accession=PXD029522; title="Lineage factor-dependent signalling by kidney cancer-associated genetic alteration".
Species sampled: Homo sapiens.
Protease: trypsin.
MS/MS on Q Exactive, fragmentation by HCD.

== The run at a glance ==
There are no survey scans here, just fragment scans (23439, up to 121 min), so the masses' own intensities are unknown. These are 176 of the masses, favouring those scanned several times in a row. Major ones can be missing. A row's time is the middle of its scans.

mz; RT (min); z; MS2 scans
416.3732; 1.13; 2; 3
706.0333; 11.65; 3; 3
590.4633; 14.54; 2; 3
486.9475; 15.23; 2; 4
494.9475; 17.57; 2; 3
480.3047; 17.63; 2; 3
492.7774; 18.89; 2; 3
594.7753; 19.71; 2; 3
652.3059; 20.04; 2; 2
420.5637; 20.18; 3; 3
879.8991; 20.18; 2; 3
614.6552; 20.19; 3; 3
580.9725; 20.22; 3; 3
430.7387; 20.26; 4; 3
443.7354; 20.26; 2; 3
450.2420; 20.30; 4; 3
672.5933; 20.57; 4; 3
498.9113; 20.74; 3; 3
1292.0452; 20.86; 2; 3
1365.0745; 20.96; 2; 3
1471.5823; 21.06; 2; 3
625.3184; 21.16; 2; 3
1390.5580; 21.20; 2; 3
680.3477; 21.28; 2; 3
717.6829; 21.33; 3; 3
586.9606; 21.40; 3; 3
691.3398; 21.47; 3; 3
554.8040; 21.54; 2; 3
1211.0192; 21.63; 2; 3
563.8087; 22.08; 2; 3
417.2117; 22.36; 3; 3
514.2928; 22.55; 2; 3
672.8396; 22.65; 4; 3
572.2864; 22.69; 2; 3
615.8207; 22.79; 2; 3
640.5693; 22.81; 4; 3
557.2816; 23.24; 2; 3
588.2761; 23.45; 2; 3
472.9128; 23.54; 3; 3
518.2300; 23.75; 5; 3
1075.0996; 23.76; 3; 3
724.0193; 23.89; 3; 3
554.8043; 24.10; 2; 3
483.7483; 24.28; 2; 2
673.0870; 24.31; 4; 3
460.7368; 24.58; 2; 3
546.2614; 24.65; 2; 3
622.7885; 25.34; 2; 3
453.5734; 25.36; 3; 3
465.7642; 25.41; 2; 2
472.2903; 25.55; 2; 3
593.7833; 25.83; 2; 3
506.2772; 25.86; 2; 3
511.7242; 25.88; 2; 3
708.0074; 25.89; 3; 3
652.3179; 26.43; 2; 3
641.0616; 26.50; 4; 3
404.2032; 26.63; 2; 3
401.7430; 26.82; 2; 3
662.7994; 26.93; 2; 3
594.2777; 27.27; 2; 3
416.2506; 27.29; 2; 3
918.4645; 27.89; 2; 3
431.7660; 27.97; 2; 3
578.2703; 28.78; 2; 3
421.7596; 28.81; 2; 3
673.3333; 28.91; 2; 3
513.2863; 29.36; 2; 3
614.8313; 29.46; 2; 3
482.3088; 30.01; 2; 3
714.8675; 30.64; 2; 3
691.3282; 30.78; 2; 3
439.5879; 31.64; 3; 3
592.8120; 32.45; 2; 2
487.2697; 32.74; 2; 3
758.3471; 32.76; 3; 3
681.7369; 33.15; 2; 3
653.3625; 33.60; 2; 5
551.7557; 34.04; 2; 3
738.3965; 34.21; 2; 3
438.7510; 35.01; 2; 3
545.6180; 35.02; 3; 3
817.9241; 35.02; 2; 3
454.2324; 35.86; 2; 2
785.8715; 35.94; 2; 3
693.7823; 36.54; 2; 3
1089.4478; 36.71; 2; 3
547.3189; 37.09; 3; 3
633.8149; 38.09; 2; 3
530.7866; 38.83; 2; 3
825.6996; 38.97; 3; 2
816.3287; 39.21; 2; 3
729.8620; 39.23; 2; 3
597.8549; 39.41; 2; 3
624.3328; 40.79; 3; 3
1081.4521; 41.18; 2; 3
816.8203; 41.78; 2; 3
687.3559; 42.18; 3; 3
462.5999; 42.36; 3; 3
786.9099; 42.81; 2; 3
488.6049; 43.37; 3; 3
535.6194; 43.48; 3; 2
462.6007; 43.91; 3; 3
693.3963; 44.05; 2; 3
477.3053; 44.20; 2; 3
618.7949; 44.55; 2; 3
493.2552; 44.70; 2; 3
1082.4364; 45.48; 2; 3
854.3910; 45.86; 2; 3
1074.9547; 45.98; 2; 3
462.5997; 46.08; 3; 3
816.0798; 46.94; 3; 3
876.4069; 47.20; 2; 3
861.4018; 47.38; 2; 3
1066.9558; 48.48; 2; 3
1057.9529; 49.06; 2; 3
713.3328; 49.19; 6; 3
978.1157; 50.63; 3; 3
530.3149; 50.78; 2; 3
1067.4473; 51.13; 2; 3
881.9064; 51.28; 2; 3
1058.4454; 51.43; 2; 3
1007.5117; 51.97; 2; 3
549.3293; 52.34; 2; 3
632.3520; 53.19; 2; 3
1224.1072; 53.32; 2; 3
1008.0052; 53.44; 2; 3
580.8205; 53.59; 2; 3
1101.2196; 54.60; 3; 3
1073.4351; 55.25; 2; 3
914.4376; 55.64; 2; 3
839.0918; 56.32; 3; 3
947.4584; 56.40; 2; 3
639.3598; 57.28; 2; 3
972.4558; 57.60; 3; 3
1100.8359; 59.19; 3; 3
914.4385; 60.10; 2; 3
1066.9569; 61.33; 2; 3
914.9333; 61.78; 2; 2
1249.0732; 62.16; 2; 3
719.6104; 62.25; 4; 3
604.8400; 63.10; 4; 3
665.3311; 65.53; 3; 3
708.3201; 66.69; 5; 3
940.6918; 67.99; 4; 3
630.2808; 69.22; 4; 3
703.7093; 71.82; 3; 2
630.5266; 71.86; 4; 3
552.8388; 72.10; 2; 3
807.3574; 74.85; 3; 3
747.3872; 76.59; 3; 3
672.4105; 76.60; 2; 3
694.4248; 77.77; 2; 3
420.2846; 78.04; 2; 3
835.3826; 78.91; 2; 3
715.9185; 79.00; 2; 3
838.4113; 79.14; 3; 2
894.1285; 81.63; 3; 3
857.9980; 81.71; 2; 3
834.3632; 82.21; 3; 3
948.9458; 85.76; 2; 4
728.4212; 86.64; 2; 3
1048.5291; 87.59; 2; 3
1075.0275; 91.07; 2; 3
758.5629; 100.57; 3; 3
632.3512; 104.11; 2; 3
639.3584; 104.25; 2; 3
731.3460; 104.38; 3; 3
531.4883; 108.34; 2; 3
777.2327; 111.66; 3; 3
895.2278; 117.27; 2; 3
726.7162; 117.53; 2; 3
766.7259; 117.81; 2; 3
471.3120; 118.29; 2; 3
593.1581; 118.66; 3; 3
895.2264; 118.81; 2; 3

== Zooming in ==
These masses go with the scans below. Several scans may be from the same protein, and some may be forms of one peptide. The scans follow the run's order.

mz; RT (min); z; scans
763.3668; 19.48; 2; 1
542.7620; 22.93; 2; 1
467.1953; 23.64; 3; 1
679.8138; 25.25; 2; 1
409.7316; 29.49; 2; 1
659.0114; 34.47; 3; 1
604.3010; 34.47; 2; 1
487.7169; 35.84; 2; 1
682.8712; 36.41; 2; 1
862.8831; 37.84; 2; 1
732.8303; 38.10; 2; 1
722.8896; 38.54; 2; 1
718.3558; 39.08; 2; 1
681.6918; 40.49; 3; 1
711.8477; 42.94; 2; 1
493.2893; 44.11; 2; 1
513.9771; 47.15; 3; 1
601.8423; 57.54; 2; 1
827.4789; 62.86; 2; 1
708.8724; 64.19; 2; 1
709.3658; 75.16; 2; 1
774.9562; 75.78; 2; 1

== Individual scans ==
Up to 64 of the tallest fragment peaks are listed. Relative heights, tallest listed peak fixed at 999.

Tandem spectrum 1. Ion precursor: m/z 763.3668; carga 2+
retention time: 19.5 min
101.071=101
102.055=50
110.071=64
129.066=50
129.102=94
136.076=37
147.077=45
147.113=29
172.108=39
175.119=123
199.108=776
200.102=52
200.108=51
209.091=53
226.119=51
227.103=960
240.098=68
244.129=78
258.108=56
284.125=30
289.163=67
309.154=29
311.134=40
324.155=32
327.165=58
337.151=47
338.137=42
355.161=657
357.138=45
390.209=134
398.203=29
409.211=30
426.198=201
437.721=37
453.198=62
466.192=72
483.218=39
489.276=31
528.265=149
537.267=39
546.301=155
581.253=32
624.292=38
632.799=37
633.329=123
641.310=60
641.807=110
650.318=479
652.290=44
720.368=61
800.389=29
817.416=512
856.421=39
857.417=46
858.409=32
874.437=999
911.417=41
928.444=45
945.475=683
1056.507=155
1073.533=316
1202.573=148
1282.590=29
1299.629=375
Labelled peaks: 874.437 [y9], 227.103 [b2], 199.108 [a2], 945.475 [y10], 355.161 [internal PEQ], 817.416 [y8], 650.318 [y13^2+], 1299.629 [y13], 1073.533 [y11], 426.198 [internal PEQA], 1056.507 [y11-NH3], 546.301 [y5], 528.265 [y11-H2O^2+], 1202.573 [y12], 390.209 [y3], 175.119 [y1], 633.329 [y6], 641.807 [y13-NH3^2+], 101.071 [Q immonium], 244.129 [internal SGV], 240.098 [internal EQ-H2O], 289.163 [y2], 453.198 [b4], 720.368 [y7], 641.310 [y13-H2O^2+], 258.108 [internal EQ], 209.091 [b2-H2O], 200.102 [internal QA], 226.119 [internal AGP], 129.066 [internal AG], 102.055 [E immonium], 337.151 [internal PEQ-H2O], 857.417 [y9-NH3], 928.444 [y10-NH3], 652.290 [b6], 172.108 [internal QA-CO], 856.421 [y9-H2O], 483.218 [internal PEQAG], 537.267 [y11^2+], 437.721 [y9^2+], 581.253 [b5], 324.155 [b3], 489.276 [y4], 409.211 [y8^2+], 1282.590 [y13-NH3], 800.389 [y8-NH3]
Best match: PEPEQAGPSSGVTNR
Confidence: 99%
From: Ubiquitin carboxyl-terminal hydrolase 11 (USP11, P51784)

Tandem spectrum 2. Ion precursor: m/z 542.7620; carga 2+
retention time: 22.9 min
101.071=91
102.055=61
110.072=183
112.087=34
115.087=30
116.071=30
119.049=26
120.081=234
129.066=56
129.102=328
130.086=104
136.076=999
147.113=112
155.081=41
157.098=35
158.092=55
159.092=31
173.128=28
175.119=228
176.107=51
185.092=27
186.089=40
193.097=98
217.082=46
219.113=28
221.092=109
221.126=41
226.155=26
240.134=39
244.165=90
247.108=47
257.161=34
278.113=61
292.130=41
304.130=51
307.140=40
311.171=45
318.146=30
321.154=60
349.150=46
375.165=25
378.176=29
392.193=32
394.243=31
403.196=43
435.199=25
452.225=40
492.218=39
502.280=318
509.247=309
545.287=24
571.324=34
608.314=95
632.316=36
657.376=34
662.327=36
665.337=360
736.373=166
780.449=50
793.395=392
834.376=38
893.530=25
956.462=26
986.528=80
Labelled peaks: 136.076 [Y immonium], 793.395 [y9], 665.337 [y7], 129.102 [internal GV-CO], 509.247 [y5], 175.119 [y1], 736.373 [y8], 221.092 [internal GY], 193.097 [internal GY-CO], 608.314 [y6], 101.071 [a2], 278.113 [internal GYG], 321.154 [y2-NH3], 129.066 [b2], 158.092 [y1-NH3], 349.150 [b4], 292.130 [b3], 452.225 [y4], 186.089 [internal GAG], 492.218 [y5-NH3], 157.098 [internal GV], 112.087 [R-NH3 immonium], 378.176 [y3-NH3], 956.462 [y10], 435.199 [y4-NH3]
Best match: AGYGAGVGGGYR
Confidence: 99%
From: ATP-dependent RNA helicase A (DHX9, Q08211)

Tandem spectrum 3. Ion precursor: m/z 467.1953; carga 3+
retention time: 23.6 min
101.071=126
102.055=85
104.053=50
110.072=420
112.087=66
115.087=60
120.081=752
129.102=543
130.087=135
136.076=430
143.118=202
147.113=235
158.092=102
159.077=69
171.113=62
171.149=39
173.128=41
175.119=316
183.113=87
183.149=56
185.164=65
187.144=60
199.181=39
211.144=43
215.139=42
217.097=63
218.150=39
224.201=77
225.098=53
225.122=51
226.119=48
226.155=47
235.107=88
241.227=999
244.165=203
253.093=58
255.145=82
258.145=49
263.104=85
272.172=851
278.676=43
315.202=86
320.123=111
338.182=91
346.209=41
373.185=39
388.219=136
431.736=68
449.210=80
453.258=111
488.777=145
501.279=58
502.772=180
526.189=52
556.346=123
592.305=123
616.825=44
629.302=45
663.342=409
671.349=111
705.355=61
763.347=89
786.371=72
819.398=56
Labelled peaks: 136.076 [Y immonium], 110.072 [H immonium], 175.119 [y1], 101.071 [Q immonium], 158.092 [y1-NH3], 338.182 [y2], 449.210 [y3-NH3], 159.077 [a2], 112.087 [R-NH3 immonium], 526.189 [b5], 104.053 [M immonium], 629.302 [y4]
Best match: N[+0.9840]ADHSMNYQYR
Confidence: 50%
Next best: NADHSMN[+0.9840]YQYR (confidence 5%)
The fragments leave the site open.
From: Interleukin enhancer-binding factor 3 (ILF3, Q12906), if the peptide is right

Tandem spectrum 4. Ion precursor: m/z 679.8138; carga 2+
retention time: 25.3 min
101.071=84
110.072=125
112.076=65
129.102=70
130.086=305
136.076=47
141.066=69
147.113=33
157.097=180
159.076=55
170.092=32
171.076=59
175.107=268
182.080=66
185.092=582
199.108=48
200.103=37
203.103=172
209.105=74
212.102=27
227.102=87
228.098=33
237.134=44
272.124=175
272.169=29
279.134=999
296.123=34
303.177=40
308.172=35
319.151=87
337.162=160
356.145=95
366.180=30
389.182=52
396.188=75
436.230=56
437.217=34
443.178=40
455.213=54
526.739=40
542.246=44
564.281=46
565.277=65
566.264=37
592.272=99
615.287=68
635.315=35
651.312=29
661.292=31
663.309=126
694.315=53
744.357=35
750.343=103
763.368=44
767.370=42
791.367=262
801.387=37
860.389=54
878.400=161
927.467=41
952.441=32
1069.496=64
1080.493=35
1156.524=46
Labelled peaks: 279.134 [y2], 185.092 [b2-H2O], 175.107 [a2], 272.124 [b3-H2O], 203.103 [b2], 337.162 [internal HAQ], 663.309 [internal PEEVHA], 110.072 [H immonium], 592.272 [internal PEEVH], 356.145 [internal PEE], 227.102 [internal PE], 101.071 [Q immonium], 209.105 [internal HA], 615.287 [y5], 182.080 [y1], 1069.496 [y9], 436.230 [internal VHAQ], 455.213 [internal PEEV], 389.182 [y3-H2O], 199.108 [internal PE-CO], 136.076 [Y immonium], 1156.524 [y10], 237.134 [internal VH], 526.739 [y9-NH3^2+], 443.178 [internal SPEE], 200.103 [internal AQ], 1080.493 [b10], 308.172 [internal VHA], 437.217 [internal EVHA], 952.441 [b9], 366.180 [internal EVH]
Best match: TTSPEEVHAQPY
Confidence: 99%
From: Ubiquitin carboxyl-terminal hydrolase 11 (USP11, P51784)

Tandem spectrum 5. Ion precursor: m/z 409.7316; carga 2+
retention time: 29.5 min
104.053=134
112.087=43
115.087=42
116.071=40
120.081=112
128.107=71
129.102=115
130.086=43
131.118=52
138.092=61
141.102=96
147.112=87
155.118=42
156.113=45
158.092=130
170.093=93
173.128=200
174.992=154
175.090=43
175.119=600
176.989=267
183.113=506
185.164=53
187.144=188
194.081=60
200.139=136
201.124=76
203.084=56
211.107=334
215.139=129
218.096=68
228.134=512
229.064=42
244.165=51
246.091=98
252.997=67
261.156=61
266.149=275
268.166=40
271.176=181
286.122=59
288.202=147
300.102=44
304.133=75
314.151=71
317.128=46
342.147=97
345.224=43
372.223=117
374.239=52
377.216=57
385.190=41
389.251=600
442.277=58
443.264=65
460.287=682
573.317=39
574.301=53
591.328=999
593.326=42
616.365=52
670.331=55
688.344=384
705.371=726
Labelled peaks: 591.328 [y5], 705.371 [y6], 460.287 [y4], 389.251 [y3], 175.119 [y1], 228.134 [b2], 688.344 [y6-NH3], 211.107 [b2-NH3], 187.144 [internal TL-CO], 271.176 [y2-NH3], 288.202 [y2], 200.139 [a2], 104.053 [M immonium], 158.092 [y1-NH3], 215.139 [internal TL], 372.223 [y3-NH3], 246.091 [internal NM], 342.147 [b3-NH3], 304.133 [internal MAT], 218.096 [internal NM-CO], 443.264 [y4-NH3], 286.122 [internal MAT-H2O], 442.277 [y4-H2O], 203.084 [internal MA], 574.301 [y5-NH3], 317.128 [internal NMA], 175.090 [internal MA-CO], 112.087 [R-NH3 immonium], 573.317 [y5-H2O]
Best match: LNMATLR
Confidence: 99%
From: ATP-dependent RNA helicase A (DHX9, Q08211)

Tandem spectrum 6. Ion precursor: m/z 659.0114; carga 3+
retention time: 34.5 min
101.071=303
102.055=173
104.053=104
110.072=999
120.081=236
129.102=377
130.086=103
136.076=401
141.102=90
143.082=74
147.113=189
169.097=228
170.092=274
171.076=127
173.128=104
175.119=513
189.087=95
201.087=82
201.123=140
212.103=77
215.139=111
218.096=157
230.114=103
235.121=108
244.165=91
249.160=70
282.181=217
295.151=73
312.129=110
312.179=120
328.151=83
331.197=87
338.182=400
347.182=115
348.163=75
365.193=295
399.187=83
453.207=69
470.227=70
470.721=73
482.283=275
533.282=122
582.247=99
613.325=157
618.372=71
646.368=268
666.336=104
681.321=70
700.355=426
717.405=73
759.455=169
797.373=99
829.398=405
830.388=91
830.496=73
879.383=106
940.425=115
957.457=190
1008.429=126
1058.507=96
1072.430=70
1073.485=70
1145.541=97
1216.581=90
Labelled peaks: 110.072 [H immonium], 175.119 [y1], 700.355 [y6], 829.398 [y7], 101.071 [Q immonium], 365.193 [b3], 482.283 [y4], 646.368 [b6], 169.097 [internal PA], 282.181 [internal PAL], 957.457 [y8], 102.055 [E immonium], 759.455 [b7], 613.325 [y5], 171.076 [internal ST-H2O], 533.282 [b5], 312.179 [y2], 347.182 [b3-H2O], 940.425 [y8-NH3], 235.121 [internal HP], 104.053 [M immonium], 230.114 [internal TQ], 1145.541 [y10], 1058.507 [y9], 189.087 [internal ST], 1216.581 [y11], 141.102 [internal PA-CO], 212.103 [internal TQ-H2O], 348.163 [b3-NH3], 830.496 [b8], 470.721 [y8-NH3^2+], 295.151 [y2-NH3], 618.372 [a6], 470.227 [y8-H2O^2+]
Best match: LNHPALLASTQESMGLHR
Confidence: 99%
From: Pleckstrin homology domain-containing family G member 2 (PLEKHG2, Q9H7P9)

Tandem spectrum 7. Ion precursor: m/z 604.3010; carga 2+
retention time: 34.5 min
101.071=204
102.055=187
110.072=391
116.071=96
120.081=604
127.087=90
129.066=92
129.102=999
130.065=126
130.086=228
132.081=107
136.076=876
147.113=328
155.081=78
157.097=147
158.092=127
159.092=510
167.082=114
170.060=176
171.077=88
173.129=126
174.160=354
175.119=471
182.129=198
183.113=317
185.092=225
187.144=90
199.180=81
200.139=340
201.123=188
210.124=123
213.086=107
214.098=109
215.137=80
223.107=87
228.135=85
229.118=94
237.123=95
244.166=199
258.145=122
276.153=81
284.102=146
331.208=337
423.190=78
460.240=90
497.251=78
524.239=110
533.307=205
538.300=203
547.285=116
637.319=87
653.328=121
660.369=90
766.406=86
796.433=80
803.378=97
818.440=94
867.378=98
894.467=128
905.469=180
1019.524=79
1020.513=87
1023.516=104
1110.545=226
Labelled peaks: 136.076 [Y immonium], 175.119 [y1], 1110.545 [y9], 185.092 [b2], 101.071 [Q immonium], 538.300 [y4], 102.055 [E immonium], 157.097 [a2], 894.467 [y7], 158.092 [y1-NH3], 653.328 [y5], 167.082 [b2-H2O], 1023.516 [y8], 766.406 [y6]
Best match: PSEQLDYLSR
Confidence: 99%
From: Double-stranded RNA-binding protein Staufen homolog 1 (STAU1, O95793)

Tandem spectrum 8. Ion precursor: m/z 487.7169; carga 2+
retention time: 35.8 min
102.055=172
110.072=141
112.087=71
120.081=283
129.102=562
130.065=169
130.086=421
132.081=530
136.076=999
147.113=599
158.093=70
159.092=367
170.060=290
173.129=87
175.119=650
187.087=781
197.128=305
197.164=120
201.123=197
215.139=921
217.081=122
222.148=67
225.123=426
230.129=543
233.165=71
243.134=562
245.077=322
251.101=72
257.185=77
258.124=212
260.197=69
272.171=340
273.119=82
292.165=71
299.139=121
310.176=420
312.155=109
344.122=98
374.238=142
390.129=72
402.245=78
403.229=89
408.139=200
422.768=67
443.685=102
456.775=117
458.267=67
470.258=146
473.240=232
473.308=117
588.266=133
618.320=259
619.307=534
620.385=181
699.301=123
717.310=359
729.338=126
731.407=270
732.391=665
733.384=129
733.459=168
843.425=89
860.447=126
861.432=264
Labelled peaks: 136.076 [Y immonium], 147.113 [y1], 129.102 [y1-H2O], 230.129 [a2], 130.086 [y1-NH3], 310.176 [y2], 159.092 [W immonium], 717.310 [y5], 473.240 [y3], 258.124 [b2], 408.139 [internal EDY], 102.055 [E immonium], 588.266 [y4], 699.301 [y5-H2O], 443.685 [y6-NH3^2+], 390.129 [internal EDY-H2O], 292.165 [y2-H2O]
Best match: AWEDYYK
Confidence: 99%
From: Far upstream element-binding protein 3 (FUBP3, Q96I24)

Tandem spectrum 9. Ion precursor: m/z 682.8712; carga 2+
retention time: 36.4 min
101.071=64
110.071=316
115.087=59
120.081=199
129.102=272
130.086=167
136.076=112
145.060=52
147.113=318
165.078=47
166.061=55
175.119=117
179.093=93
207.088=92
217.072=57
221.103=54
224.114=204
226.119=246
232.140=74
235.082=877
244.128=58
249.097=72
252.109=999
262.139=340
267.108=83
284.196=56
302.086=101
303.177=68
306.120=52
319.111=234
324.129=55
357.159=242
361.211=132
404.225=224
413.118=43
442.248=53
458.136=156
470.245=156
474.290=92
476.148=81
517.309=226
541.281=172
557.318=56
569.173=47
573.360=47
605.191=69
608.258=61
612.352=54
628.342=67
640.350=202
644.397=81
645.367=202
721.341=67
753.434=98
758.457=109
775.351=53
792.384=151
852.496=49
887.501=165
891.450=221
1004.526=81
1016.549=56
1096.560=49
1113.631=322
Labelled peaks: 252.109 [b2], 235.082 [b2-NH3], 262.139 [y2], 1113.631 [y10], 147.113 [y1], 110.071 [H immonium], 129.102 [y1-H2O], 226.119 [internal PQ], 357.159 [internal PQM], 891.450 [b8], 224.114 [a2], 640.350 [internal PQMIAV], 541.281 [internal PQMIA], 130.086 [y1-NH3], 470.245 [internal PQMI], 792.384 [b7], 361.211 [y3], 474.290 [y4], 1004.526 [b9], 644.397 [y6], 721.341 [b6], 101.071 [Q immonium], 608.258 [b5], 244.128 [y2-H2O], 284.196 [internal IAV], 557.318 [y10^2+], 775.351 [b7-NH3], 573.360 [y5]
Best match: NHPQMIAVLVDK
Confidence: 99%
From: Nuclear cap-binding protein subunit 1 (NCBP1, Q09161)

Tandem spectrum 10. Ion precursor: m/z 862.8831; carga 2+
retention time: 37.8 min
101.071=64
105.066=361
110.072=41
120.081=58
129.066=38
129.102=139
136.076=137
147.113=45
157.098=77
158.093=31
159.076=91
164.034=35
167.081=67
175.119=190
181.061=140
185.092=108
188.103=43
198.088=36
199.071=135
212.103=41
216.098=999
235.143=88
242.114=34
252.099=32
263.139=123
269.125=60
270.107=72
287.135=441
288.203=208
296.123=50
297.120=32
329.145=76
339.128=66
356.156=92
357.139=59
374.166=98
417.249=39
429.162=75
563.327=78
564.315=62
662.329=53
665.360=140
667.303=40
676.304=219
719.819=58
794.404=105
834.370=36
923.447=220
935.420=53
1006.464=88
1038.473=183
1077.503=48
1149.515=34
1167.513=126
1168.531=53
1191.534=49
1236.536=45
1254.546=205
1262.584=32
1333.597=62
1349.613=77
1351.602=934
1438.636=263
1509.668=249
Labelled peaks: 216.098 [b2], 1351.602 [y11], 287.135 [b3], 1438.636 [y12], 1509.668 [y13], 923.447 [y7], 676.304 [y11^2+], 288.203 [y2], 1254.546 [y10], 175.119 [y1], 1038.473 [y8], 665.360 [y5], 199.071 [b2-NH3], 1167.513 [y9], 185.092 [internal SP], 794.404 [y6], 374.166 [b4], 356.156 [b4-H2O], 159.076 [internal AS], 157.098 [internal SP-CO], 429.162 [internal PSED], 270.107 [b3-NH3], 167.081 [internal SP-H2O], 101.071 [Q immonium], 1333.597 [y11-H2O], 564.315 [y4], 269.125 [b3-H2O], 357.139 [b4-NH3], 719.819 [y12^2+], 120.081 [F immonium], 1236.536 [y10-H2O], 188.103 [a2], 667.303 [y11-H2O^2+], 417.249 [y3], 198.088 [b2-H2O], 1149.515 [y9-H2O], 158.093 [y1-NH3]
Best match: SQASPSEDEETFELR
Confidence: 99%
From: BTB/POZ domain-containing adapter for CUL3-mediated RhoA degradation protein 2 (TNFAIP1, Q13829)

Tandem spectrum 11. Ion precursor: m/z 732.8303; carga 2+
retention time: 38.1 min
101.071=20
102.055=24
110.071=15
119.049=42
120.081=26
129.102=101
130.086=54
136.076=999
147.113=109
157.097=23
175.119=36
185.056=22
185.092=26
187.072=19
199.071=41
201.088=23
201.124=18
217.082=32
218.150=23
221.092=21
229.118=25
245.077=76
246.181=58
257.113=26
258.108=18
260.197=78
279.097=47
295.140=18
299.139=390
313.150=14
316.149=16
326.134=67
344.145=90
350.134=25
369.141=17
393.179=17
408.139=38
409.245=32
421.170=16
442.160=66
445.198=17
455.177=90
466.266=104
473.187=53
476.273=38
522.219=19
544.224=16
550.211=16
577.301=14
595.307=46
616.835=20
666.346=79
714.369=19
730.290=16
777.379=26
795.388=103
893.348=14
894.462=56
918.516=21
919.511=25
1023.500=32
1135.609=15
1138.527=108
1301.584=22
Labelled peaks: 136.076 [Y immonium], 299.139 [a2], 147.113 [y1], 1138.527 [y10], 466.266 [y4], 795.388 [y7], 129.102 [y1-H2O], 344.145 [internal DEV], 666.346 [y6], 245.077 [internal DE], 326.134 [internal DEV-H2O], 442.160 [b3], 246.181 [y2], 894.462 [y8], 130.086 [y1-NH3], 473.187 [internal DEVE], 279.097 [internal YD], 595.307 [y5], 408.139 [internal YDE], 409.245 [y3], 217.082 [internal DE-CO], 1023.500 [y9], 777.379 [y7-H2O], 229.118 [internal EV], 350.134 [internal EGY], 102.055 [E immonium], 201.088 [internal EA], 1301.584 [y11], 221.092 [internal GY], 187.072 [internal EG], 201.124 [internal EV-CO], 258.108 [internal AEG], 421.170 [internal AEGY], 577.301 [y5-H2O]
Best match: YYDEVEAEGYVK
Confidence: 99%
From: Ubiquitin carboxyl-terminal hydrolase 11 (USP11, P51784)

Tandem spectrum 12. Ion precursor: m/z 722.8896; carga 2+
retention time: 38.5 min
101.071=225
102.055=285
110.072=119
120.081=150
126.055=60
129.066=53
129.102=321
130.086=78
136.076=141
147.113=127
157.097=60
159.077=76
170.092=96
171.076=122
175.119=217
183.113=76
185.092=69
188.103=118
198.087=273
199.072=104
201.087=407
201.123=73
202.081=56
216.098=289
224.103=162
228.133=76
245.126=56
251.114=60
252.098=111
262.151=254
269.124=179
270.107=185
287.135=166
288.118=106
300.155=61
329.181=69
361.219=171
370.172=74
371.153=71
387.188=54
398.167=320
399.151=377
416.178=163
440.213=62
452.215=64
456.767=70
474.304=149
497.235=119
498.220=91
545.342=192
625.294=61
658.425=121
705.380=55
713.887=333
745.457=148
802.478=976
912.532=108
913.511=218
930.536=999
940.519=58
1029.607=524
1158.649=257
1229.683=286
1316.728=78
Labelled peaks: 930.536 [y9], 802.478 [y8], 1029.607 [y10], 201.087 [internal AE], 399.151 [b4-NH3], 713.887 [parent-H2O^2+], 398.167 [b4-H2O], 216.098 [b2], 1229.683 [y12], 102.055 [E immonium], 198.087 [b2-H2O], 1158.649 [y11], 262.151 [y2], 101.071 [a1], 913.511 [y9-NH3], 175.119 [y1], 545.342 [y5], 270.107 [b3-NH3], 269.124 [b3-H2O], 361.219 [y3], 287.135 [b3], 416.178 [b4], 474.304 [y4], 745.457 [y7], 658.425 [y6], 497.235 [b5-H2O], 188.103 [a2], 912.532 [y9-H2O], 288.118 [internal SAE], 199.072 [b2-NH3], 498.220 [b5-NH3], 1316.728 [y13], 159.077 [internal SA], 228.133 [internal VQ], 183.113 [internal SL-H2O], 201.123 [internal SL], 456.767 [y9-H2O^2+], 329.181 [internal GSLA], 300.155 [internal AEV], 625.294 [b6-H2O], 245.126 [y2-NH3], 387.188 [internal SAEV]
Best match: QSAEVQGSLALVSR
Confidence: 99%
From: Ras association domain-containing protein 7 (RASSF7, Q02833)

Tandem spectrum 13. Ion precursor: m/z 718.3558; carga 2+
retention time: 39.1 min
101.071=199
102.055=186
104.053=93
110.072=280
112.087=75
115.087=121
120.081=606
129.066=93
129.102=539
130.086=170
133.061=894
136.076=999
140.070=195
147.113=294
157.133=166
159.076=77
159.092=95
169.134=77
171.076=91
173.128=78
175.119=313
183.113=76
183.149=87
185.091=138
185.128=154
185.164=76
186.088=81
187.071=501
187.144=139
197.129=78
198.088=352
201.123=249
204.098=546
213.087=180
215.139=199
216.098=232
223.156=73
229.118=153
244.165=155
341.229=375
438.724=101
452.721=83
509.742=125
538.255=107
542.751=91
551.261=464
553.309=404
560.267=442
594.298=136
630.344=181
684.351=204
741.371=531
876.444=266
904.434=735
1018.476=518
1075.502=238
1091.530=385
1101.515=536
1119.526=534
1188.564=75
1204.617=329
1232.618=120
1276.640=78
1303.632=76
Labelled peaks: 136.076 [Y immonium], 133.061 [y1], 904.434 [b8], 204.098 [y2], 1101.515 [b10-H2O], 1119.526 [b10], 741.371 [b7], 1018.476 [b9], 187.071 [y2-NH3], 551.261 [b10-H2O^2+], 560.267 [b10^2+], 553.309 [b5], 1091.530 [a10], 341.229 [b3], 198.088 [internal NT-H2O], 1204.617 [a11], 876.444 [a8], 216.098 [internal NT], 684.351 [b6], 215.139 [internal TL], 213.087 [internal PD], 157.133 [a2], 185.128 [b2], 187.144 [internal TL-CO], 185.091 [internal PD-CO], 509.742 [b9^2+], 1232.618 [b11], 104.053 [M immonium], 452.721 [b8^2+], 186.088 [y2-H2O], 197.129 [internal TL-H2O], 112.087 [R-NH3 immonium]
Best match: ALRPDMGYNTLAN
Confidence: 99%
From: Serine/threonine-protein kinase Nek7 (NEK7, Q8TDX7)

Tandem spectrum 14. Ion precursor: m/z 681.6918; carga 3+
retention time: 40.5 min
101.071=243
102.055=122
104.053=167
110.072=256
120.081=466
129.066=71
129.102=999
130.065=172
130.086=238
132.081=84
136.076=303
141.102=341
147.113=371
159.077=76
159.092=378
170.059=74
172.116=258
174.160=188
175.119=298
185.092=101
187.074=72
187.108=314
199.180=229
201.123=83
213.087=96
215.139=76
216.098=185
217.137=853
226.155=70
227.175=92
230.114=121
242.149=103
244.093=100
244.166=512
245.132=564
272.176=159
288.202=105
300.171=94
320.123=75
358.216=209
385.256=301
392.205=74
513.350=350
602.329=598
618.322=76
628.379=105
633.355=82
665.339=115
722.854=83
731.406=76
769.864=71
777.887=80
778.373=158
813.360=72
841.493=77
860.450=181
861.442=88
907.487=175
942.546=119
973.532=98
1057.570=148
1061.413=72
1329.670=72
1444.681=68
Labelled peaks: 217.137 [a2], 245.132 [b2], 513.350 [y4], 385.256 [y3], 175.119 [y1], 101.071 [Q immonium], 358.216 [b3], 104.053 [M immonium], 778.373 [y14-NH3^2+], 1057.570 [y9], 942.546 [y8], 665.339 [y12^2+], 628.379 [y5], 288.202 [y2], 722.854 [y13^2+], 777.887 [y14-H2O^2+], 841.493 [y7], 1329.670 [y12], 1444.681 [y13]
Best match: MILIQDGSQN[+0.9840]TNVDKPLR
Confidence: 95%
From: Far upstream element-binding protein 2 (KHSRP, Q92945)

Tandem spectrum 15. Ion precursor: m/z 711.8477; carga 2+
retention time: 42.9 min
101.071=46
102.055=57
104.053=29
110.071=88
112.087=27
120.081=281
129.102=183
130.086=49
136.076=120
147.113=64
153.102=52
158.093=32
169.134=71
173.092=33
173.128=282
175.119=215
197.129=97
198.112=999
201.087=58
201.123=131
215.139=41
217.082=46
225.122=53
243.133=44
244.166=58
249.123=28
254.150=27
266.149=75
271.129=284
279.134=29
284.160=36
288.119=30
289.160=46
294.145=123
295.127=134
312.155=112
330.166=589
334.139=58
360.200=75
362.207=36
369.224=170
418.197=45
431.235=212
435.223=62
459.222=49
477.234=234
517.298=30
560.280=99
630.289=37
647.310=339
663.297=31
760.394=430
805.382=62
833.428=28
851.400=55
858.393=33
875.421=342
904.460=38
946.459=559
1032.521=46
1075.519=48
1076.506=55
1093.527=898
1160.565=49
Labelled peaks: 1093.527 [y10], 330.166 [b2], 946.459 [y9], 760.394 [y7], 875.421 [y8], 647.310 [y6], 173.128 [internal LS-CO], 120.081 [F immonium], 477.234 [b3], 175.119 [y1], 431.235 [y4], 201.123 [internal LS], 312.155 [b2-H2O], 560.280 [y5], 360.200 [y3], 334.139 [internal FAD], 201.087 [internal EA], 102.055 [E immonium], 1076.506 [y10-NH3], 459.222 [b3-H2O], 1075.519 [y10-H2O], 289.160 [y2], 217.082 [internal SE], 630.289 [y6-NH3], 173.092 [internal EA-CO], 858.393 [y8-NH3], 158.093 [y1-NH3], 663.297 [b5], 288.119 [internal SEA], 112.087 [R-NH3 immonium]
Best match: SK[+114.0317]FADLSEAANR
Confidence: 90%
From: Vimentin (VIM, P08670)

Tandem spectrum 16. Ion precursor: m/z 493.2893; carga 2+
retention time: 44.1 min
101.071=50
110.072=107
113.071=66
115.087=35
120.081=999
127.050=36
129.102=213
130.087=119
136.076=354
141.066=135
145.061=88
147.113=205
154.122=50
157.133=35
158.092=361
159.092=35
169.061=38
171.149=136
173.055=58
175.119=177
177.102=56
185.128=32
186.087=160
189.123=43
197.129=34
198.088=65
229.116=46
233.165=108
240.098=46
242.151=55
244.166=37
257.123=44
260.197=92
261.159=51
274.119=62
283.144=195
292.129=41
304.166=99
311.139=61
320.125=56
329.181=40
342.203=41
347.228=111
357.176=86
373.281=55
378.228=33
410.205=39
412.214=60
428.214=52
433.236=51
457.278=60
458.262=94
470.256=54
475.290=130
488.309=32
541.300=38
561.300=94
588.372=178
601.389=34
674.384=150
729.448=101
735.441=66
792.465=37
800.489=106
Labelled peaks: 158.092 [a2], 129.102 [y1-H2O], 147.113 [y1], 186.087 [b2], 130.087 [y1-NH3], 800.489 [y8], 729.448 [y7], 260.197 [y2], 357.176 [internal GALD], 242.151 [internal GAL], 373.281 [y3], 240.098 [b3-NH3], 257.123 [b3], 342.203 [internal LDL], 169.061 [b2-NH3], 601.389 [y5], 488.309 [y4]
Best match: NAAGALDLLK
Confidence: 99%
From: Transcription elongation factor A protein 1 (TCEA1, P23193)

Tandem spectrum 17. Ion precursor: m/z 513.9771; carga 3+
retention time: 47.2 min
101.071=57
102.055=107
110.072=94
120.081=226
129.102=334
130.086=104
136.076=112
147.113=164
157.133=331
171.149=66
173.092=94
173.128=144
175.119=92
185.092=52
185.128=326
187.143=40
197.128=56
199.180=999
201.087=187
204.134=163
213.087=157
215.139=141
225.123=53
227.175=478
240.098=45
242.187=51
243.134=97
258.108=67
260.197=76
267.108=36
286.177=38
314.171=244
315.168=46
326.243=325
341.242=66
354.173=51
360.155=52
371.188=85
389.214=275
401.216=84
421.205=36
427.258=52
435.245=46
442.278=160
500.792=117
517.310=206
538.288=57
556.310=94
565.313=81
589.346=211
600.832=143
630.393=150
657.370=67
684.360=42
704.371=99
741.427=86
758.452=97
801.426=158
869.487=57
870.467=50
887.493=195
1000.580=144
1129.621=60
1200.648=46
Labelled peaks: 199.180 [a2], 227.175 [b2], 129.102 [y1-H2O], 157.133 [internal LA-CO], 185.128 [internal LA], 389.214 [y4], 314.171 [internal LAE], 517.310 [y5], 887.493 [y8], 201.087 [internal AE], 147.113 [y1], 204.134 [y2], 630.393 [y6], 1000.580 [y9], 600.832 [y11^2+], 215.139 [internal EL-CO], 500.792 [y9^2+], 102.055 [E immonium], 130.086 [y1-NH3], 758.452 [y7], 243.134 [internal EL], 173.092 [internal AE-CO], 556.310 [y10-H2O^2+], 741.427 [y7-NH3], 565.313 [y10^2+], 258.108 [internal EQ], 657.370 [y12^2+], 1129.621 [y10], 101.071 [Q immonium], 869.487 [y8-H2O], 225.123 [internal EL-H2O], 427.258 [internal LLAE], 242.187 [internal LK], 870.467 [y8-NH3], 315.168 [y3-NH3], 435.245 [y8-H2O^2+], 1200.648 [y11], 240.098 [internal EQ-H2O]
Best match: ILLAELEQLKGQGK
Confidence: 99%
From: Vimentin (VIM, P08670)

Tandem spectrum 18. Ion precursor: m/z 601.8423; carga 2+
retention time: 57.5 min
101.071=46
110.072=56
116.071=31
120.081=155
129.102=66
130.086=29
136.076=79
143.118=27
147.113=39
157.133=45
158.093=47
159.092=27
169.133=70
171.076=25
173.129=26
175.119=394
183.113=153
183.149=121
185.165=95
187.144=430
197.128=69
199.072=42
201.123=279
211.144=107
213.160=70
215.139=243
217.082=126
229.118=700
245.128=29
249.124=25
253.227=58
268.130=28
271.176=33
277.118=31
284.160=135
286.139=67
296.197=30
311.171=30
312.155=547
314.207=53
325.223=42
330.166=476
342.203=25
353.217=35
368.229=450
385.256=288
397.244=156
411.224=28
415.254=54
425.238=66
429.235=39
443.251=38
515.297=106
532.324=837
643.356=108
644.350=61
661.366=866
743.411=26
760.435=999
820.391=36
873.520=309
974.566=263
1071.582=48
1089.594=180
Labelled peaks: 760.435 [y6], 661.366 [y5], 532.324 [y4], 229.118 [b2], 312.155 [b3-H2O], 330.166 [b3], 368.229 [y3-NH3], 187.144 [internal TL-CO], 175.119 [y1], 873.520 [y7], 385.256 [y3], 201.123 [a2], 974.566 [y8], 215.139 [internal TL], 1089.594 [y9], 120.081 [F immonium], 217.082 [internal DT], 183.149 [internal PI-CO], 643.356 [y5-H2O], 211.144 [internal PI], 515.297 [y4-NH3], 185.165 [internal LV-CO], 213.160 [internal LV], 197.128 [internal TL-H2O], 425.238 [b4-H2O], 415.254 [a4], 314.207 [internal TLV], 1071.582 [y9-H2O], 158.093 [y1-NH3], 199.072 [internal DT-H2O], 429.235 [internal DTLV], 443.251 [b4], 271.176 [y2-NH3], 277.118 [internal EF], 296.197 [internal TLV-H2O], 245.128 [internal FP], 743.411 [y6-NH3], 342.203 [internal LVE], 249.124 [internal EF-CO]
Best match: LDTLVEFPIR
Confidence: 99%
From: Ubiquitin carboxyl-terminal hydrolase 11 (USP11, P51784)

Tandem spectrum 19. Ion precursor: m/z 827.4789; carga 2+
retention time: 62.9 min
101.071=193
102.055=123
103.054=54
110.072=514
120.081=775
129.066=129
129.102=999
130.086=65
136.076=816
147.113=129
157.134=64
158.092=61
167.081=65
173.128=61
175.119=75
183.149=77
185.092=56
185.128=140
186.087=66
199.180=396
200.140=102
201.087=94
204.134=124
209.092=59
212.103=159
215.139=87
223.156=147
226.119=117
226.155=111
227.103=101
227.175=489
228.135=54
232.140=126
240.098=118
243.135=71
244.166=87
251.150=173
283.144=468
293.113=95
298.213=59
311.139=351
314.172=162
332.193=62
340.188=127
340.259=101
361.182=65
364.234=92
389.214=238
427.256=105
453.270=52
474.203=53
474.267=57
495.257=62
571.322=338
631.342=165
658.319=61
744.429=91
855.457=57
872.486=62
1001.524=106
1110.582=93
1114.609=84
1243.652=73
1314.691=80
Compared with scan 17, this peptide measures about 114.03 Da heavier. Shared peaks include scan 17's b2, y1, y2 and y4. Shifted by that mass: that scan's y5 to 631.342, y6 to 744.429, y7 to 872.486, y8 to 1001.524, y9 to 1114.609.
Labelled peaks: 129.102 [y1-H2O], 227.175 [b2], 199.180 [a2], 389.214 [y4], 101.071 [Q immonium], 631.342 [y5], 314.172 [internal LAE], 147.113 [y1], 204.134 [y2], 102.055 [E immonium], 1001.524 [y8], 427.256 [internal LLAE], 340.259 [b3], 744.429 [y6], 1114.609 [y9], 1314.691 [y11], 1243.652 [y10], 130.086 [y1-NH3], 332.193 [y3], 872.486 [y7], 298.213 [internal LLA], 855.457 [y7-NH3]
Best match: ILLAELEQLK[+114.0317]GQGK
Confidence: 90%
From: Vimentin (VIM, P08670)

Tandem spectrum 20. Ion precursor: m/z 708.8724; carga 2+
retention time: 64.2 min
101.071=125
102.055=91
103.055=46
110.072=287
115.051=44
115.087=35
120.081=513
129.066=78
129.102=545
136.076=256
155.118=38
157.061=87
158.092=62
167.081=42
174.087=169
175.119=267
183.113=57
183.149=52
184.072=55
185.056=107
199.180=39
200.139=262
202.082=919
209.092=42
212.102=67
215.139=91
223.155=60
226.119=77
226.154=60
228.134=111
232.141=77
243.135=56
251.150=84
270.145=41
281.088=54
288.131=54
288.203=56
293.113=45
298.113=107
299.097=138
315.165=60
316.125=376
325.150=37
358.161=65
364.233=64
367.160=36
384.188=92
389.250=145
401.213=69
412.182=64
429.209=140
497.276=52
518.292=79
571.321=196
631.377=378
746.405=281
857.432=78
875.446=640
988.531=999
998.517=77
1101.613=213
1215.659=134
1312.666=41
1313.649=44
Labelled peaks: 988.531 [y8], 202.082 [b2], 875.446 [y7], 631.377 [y5], 316.125 [b3], 746.405 [y6], 175.119 [y1], 200.139 [internal NI-CO], 1101.613 [y9], 174.087 [a2], 389.250 [y3], 429.209 [b4], 299.097 [b3-NH3], 1215.659 [y10], 228.134 [internal NI], 298.113 [b3-H2O], 185.056 [b2-NH3], 102.055 [E immonium], 215.139 [internal TL], 518.292 [y4], 857.432 [y7-H2O], 401.213 [a4], 358.161 [internal LED], 412.182 [b4-NH3], 158.092 [y1-NH3], 315.165 [internal SNI], 243.135 [internal LE], 288.203 [y2], 184.072 [b2-H2O], 288.131 [a3]
Best match: NSNILEDLETLR
Confidence: 99%
From: Coatomer subunit delta (ARCN1, P48444)

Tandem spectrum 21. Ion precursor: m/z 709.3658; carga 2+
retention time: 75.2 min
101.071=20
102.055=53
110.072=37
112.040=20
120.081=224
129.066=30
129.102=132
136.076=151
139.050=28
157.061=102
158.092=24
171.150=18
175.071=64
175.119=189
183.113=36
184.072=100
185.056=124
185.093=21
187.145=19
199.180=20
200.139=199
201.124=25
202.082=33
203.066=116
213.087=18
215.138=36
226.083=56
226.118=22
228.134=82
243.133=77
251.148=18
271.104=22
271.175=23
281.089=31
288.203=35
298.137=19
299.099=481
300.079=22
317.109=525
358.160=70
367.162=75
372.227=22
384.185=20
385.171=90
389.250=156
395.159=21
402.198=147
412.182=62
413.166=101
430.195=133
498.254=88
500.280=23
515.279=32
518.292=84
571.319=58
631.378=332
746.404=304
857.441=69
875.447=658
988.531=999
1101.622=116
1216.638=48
Relative to scan 20, the neutral mass is about 0.99 Da heavier. Shared peaks include scan 20's y2, y3, y4, y5, y6, y7, y8 and y9. Shifted by that mass: that scan's b3 to 317.109, b4 to 430.195, y10 to 1216.638.
Labelled peaks: 988.531 [y8], 875.447 [y7], 317.109 [b3], 299.099 [b3-H2O], 631.378 [y5], 746.404 [y6], 175.119 [y1], 389.250 [y3], 402.198 [a4], 430.195 [b4], 185.056 [b2-NH3], 203.066 [internal SN[+0.9840]], 1101.622 [y9], 413.166 [b4-NH3], 184.072 [b2-H2O], 518.292 [y4], 243.133 [internal LE], 358.160 [internal LED], 857.441 [y7-H2O], 175.071 [internal SN[+0.9840]-CO], 412.182 [b4-H2O], 102.055 [E immonium], 1216.638 [y10], 215.138 [internal TL], 288.203 [y2], 202.082 [b2], 158.092 [y1-NH3], 500.280 [y4-H2O], 271.175 [y2-NH3], 372.227 [y3-NH3], 300.079 [b3-NH3], 187.145 [internal TL-CO]
Best match: NSN[+0.9840]ILEDLETLR
Confidence: 98%
From: Coatomer subunit delta (ARCN1, P48444)

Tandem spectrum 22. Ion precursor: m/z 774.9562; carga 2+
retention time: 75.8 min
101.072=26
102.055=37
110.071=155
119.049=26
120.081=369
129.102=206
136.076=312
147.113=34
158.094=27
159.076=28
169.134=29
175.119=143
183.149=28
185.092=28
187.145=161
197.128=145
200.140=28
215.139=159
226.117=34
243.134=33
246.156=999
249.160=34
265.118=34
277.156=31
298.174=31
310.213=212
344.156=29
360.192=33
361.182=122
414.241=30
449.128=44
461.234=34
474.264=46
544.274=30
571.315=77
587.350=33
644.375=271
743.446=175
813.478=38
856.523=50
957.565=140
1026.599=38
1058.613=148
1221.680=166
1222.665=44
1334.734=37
Labelled peaks: 246.156 [y2], 136.076 [Y immonium], 644.375 [y6], 310.213 [b3-H2O], 743.446 [y7], 1221.680 [y11], 187.145 [a2], 215.139 [b2], 1058.613 [y10], 197.128 [b2-H2O], 175.119 [y1], 957.565 [y9], 361.182 [y3], 856.523 [y8], 474.264 [y4], 249.160 [internal IY-CO], 265.118 [internal YT], 587.350 [y5], 277.156 [internal IY], 344.156 [y3-NH3], 158.094 [y1-NH3]
Best match: LTIYTTLVGLLN[+0.9840]AR
Confidence: 99%
From: Nuclear cap-binding protein subunit 1 (NCBP1, Q09161)

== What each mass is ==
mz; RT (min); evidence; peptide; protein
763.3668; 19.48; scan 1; PEPEQAGPSSGVTNR; USP11
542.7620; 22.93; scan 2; AGYGAGVGGGYR; DHX9
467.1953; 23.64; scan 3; N[+0.9840]ADHSMNYQYR (uncertain); ILF3, if the peptide is right
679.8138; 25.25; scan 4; TTSPEEVHAQPY; USP11
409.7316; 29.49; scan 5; LNMATLR; DHX9
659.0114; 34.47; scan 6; LNHPALLASTQESMGLHR; PLEKHG2
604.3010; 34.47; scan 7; PSEQLDYLSR; STAU1
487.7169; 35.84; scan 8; AWEDYYK; FUBP3
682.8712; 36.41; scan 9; NHPQMIAVLVDK; NCBP1
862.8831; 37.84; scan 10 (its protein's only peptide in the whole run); SQASPSEDEETFELR; TNFAIP1 (rests on one peptide)
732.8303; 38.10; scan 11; YYDEVEAEGYVK; USP11
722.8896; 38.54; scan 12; QSAEVQGSLALVSR; RASSF7
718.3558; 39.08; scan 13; ALRPDMGYNTLAN; NEK7
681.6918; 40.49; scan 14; MILIQDGSQN[+0.9840]TNVDKPLR; KHSRP
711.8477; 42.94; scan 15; SK[+114.0317]FADLSEAANR; VIM
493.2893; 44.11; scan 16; NAAGALDLLK; TCEA1
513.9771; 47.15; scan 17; ILLAELEQLKGQGK; VIM
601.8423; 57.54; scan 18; LDTLVEFPIR; USP11
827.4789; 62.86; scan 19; ILLAELEQLK[+114.0317]GQGK; VIM
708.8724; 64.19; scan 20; NSNILEDLETLR; ARCN1
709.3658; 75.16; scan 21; NSN[+0.9840]ILEDLETLR; ARCN1
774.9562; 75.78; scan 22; LTIYTTLVGLLN[+0.9840]AR; NCBP1

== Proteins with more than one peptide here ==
- Scans 1, 4, 11 and 18: 4 peptides of Ubiquitin carboxyl-terminal hydrolase 11 (USP11, P51784). These scans cover residues 679-693, 731-742, 755-766 and 841-850 of its 963 residues.
- Scans 2 and 5: 2 peptides of ATP-dependent RNA helicase A (DHX9, Q08211). These scans cover residues 945-951 and 1208-1219 of its 1270 residues.
- Scans 9 and 22: 2 peptides of Nuclear cap-binding protein subunit 1 (NCBP1, Q09161). These scans cover residues 83-96 and 596-607 of its 790 residues.
- Scans 15, 17 and 19: 2 peptides of Vimentin (VIM, P08670). These scans cover residues 130-143 and 293-304 of its 466 residues.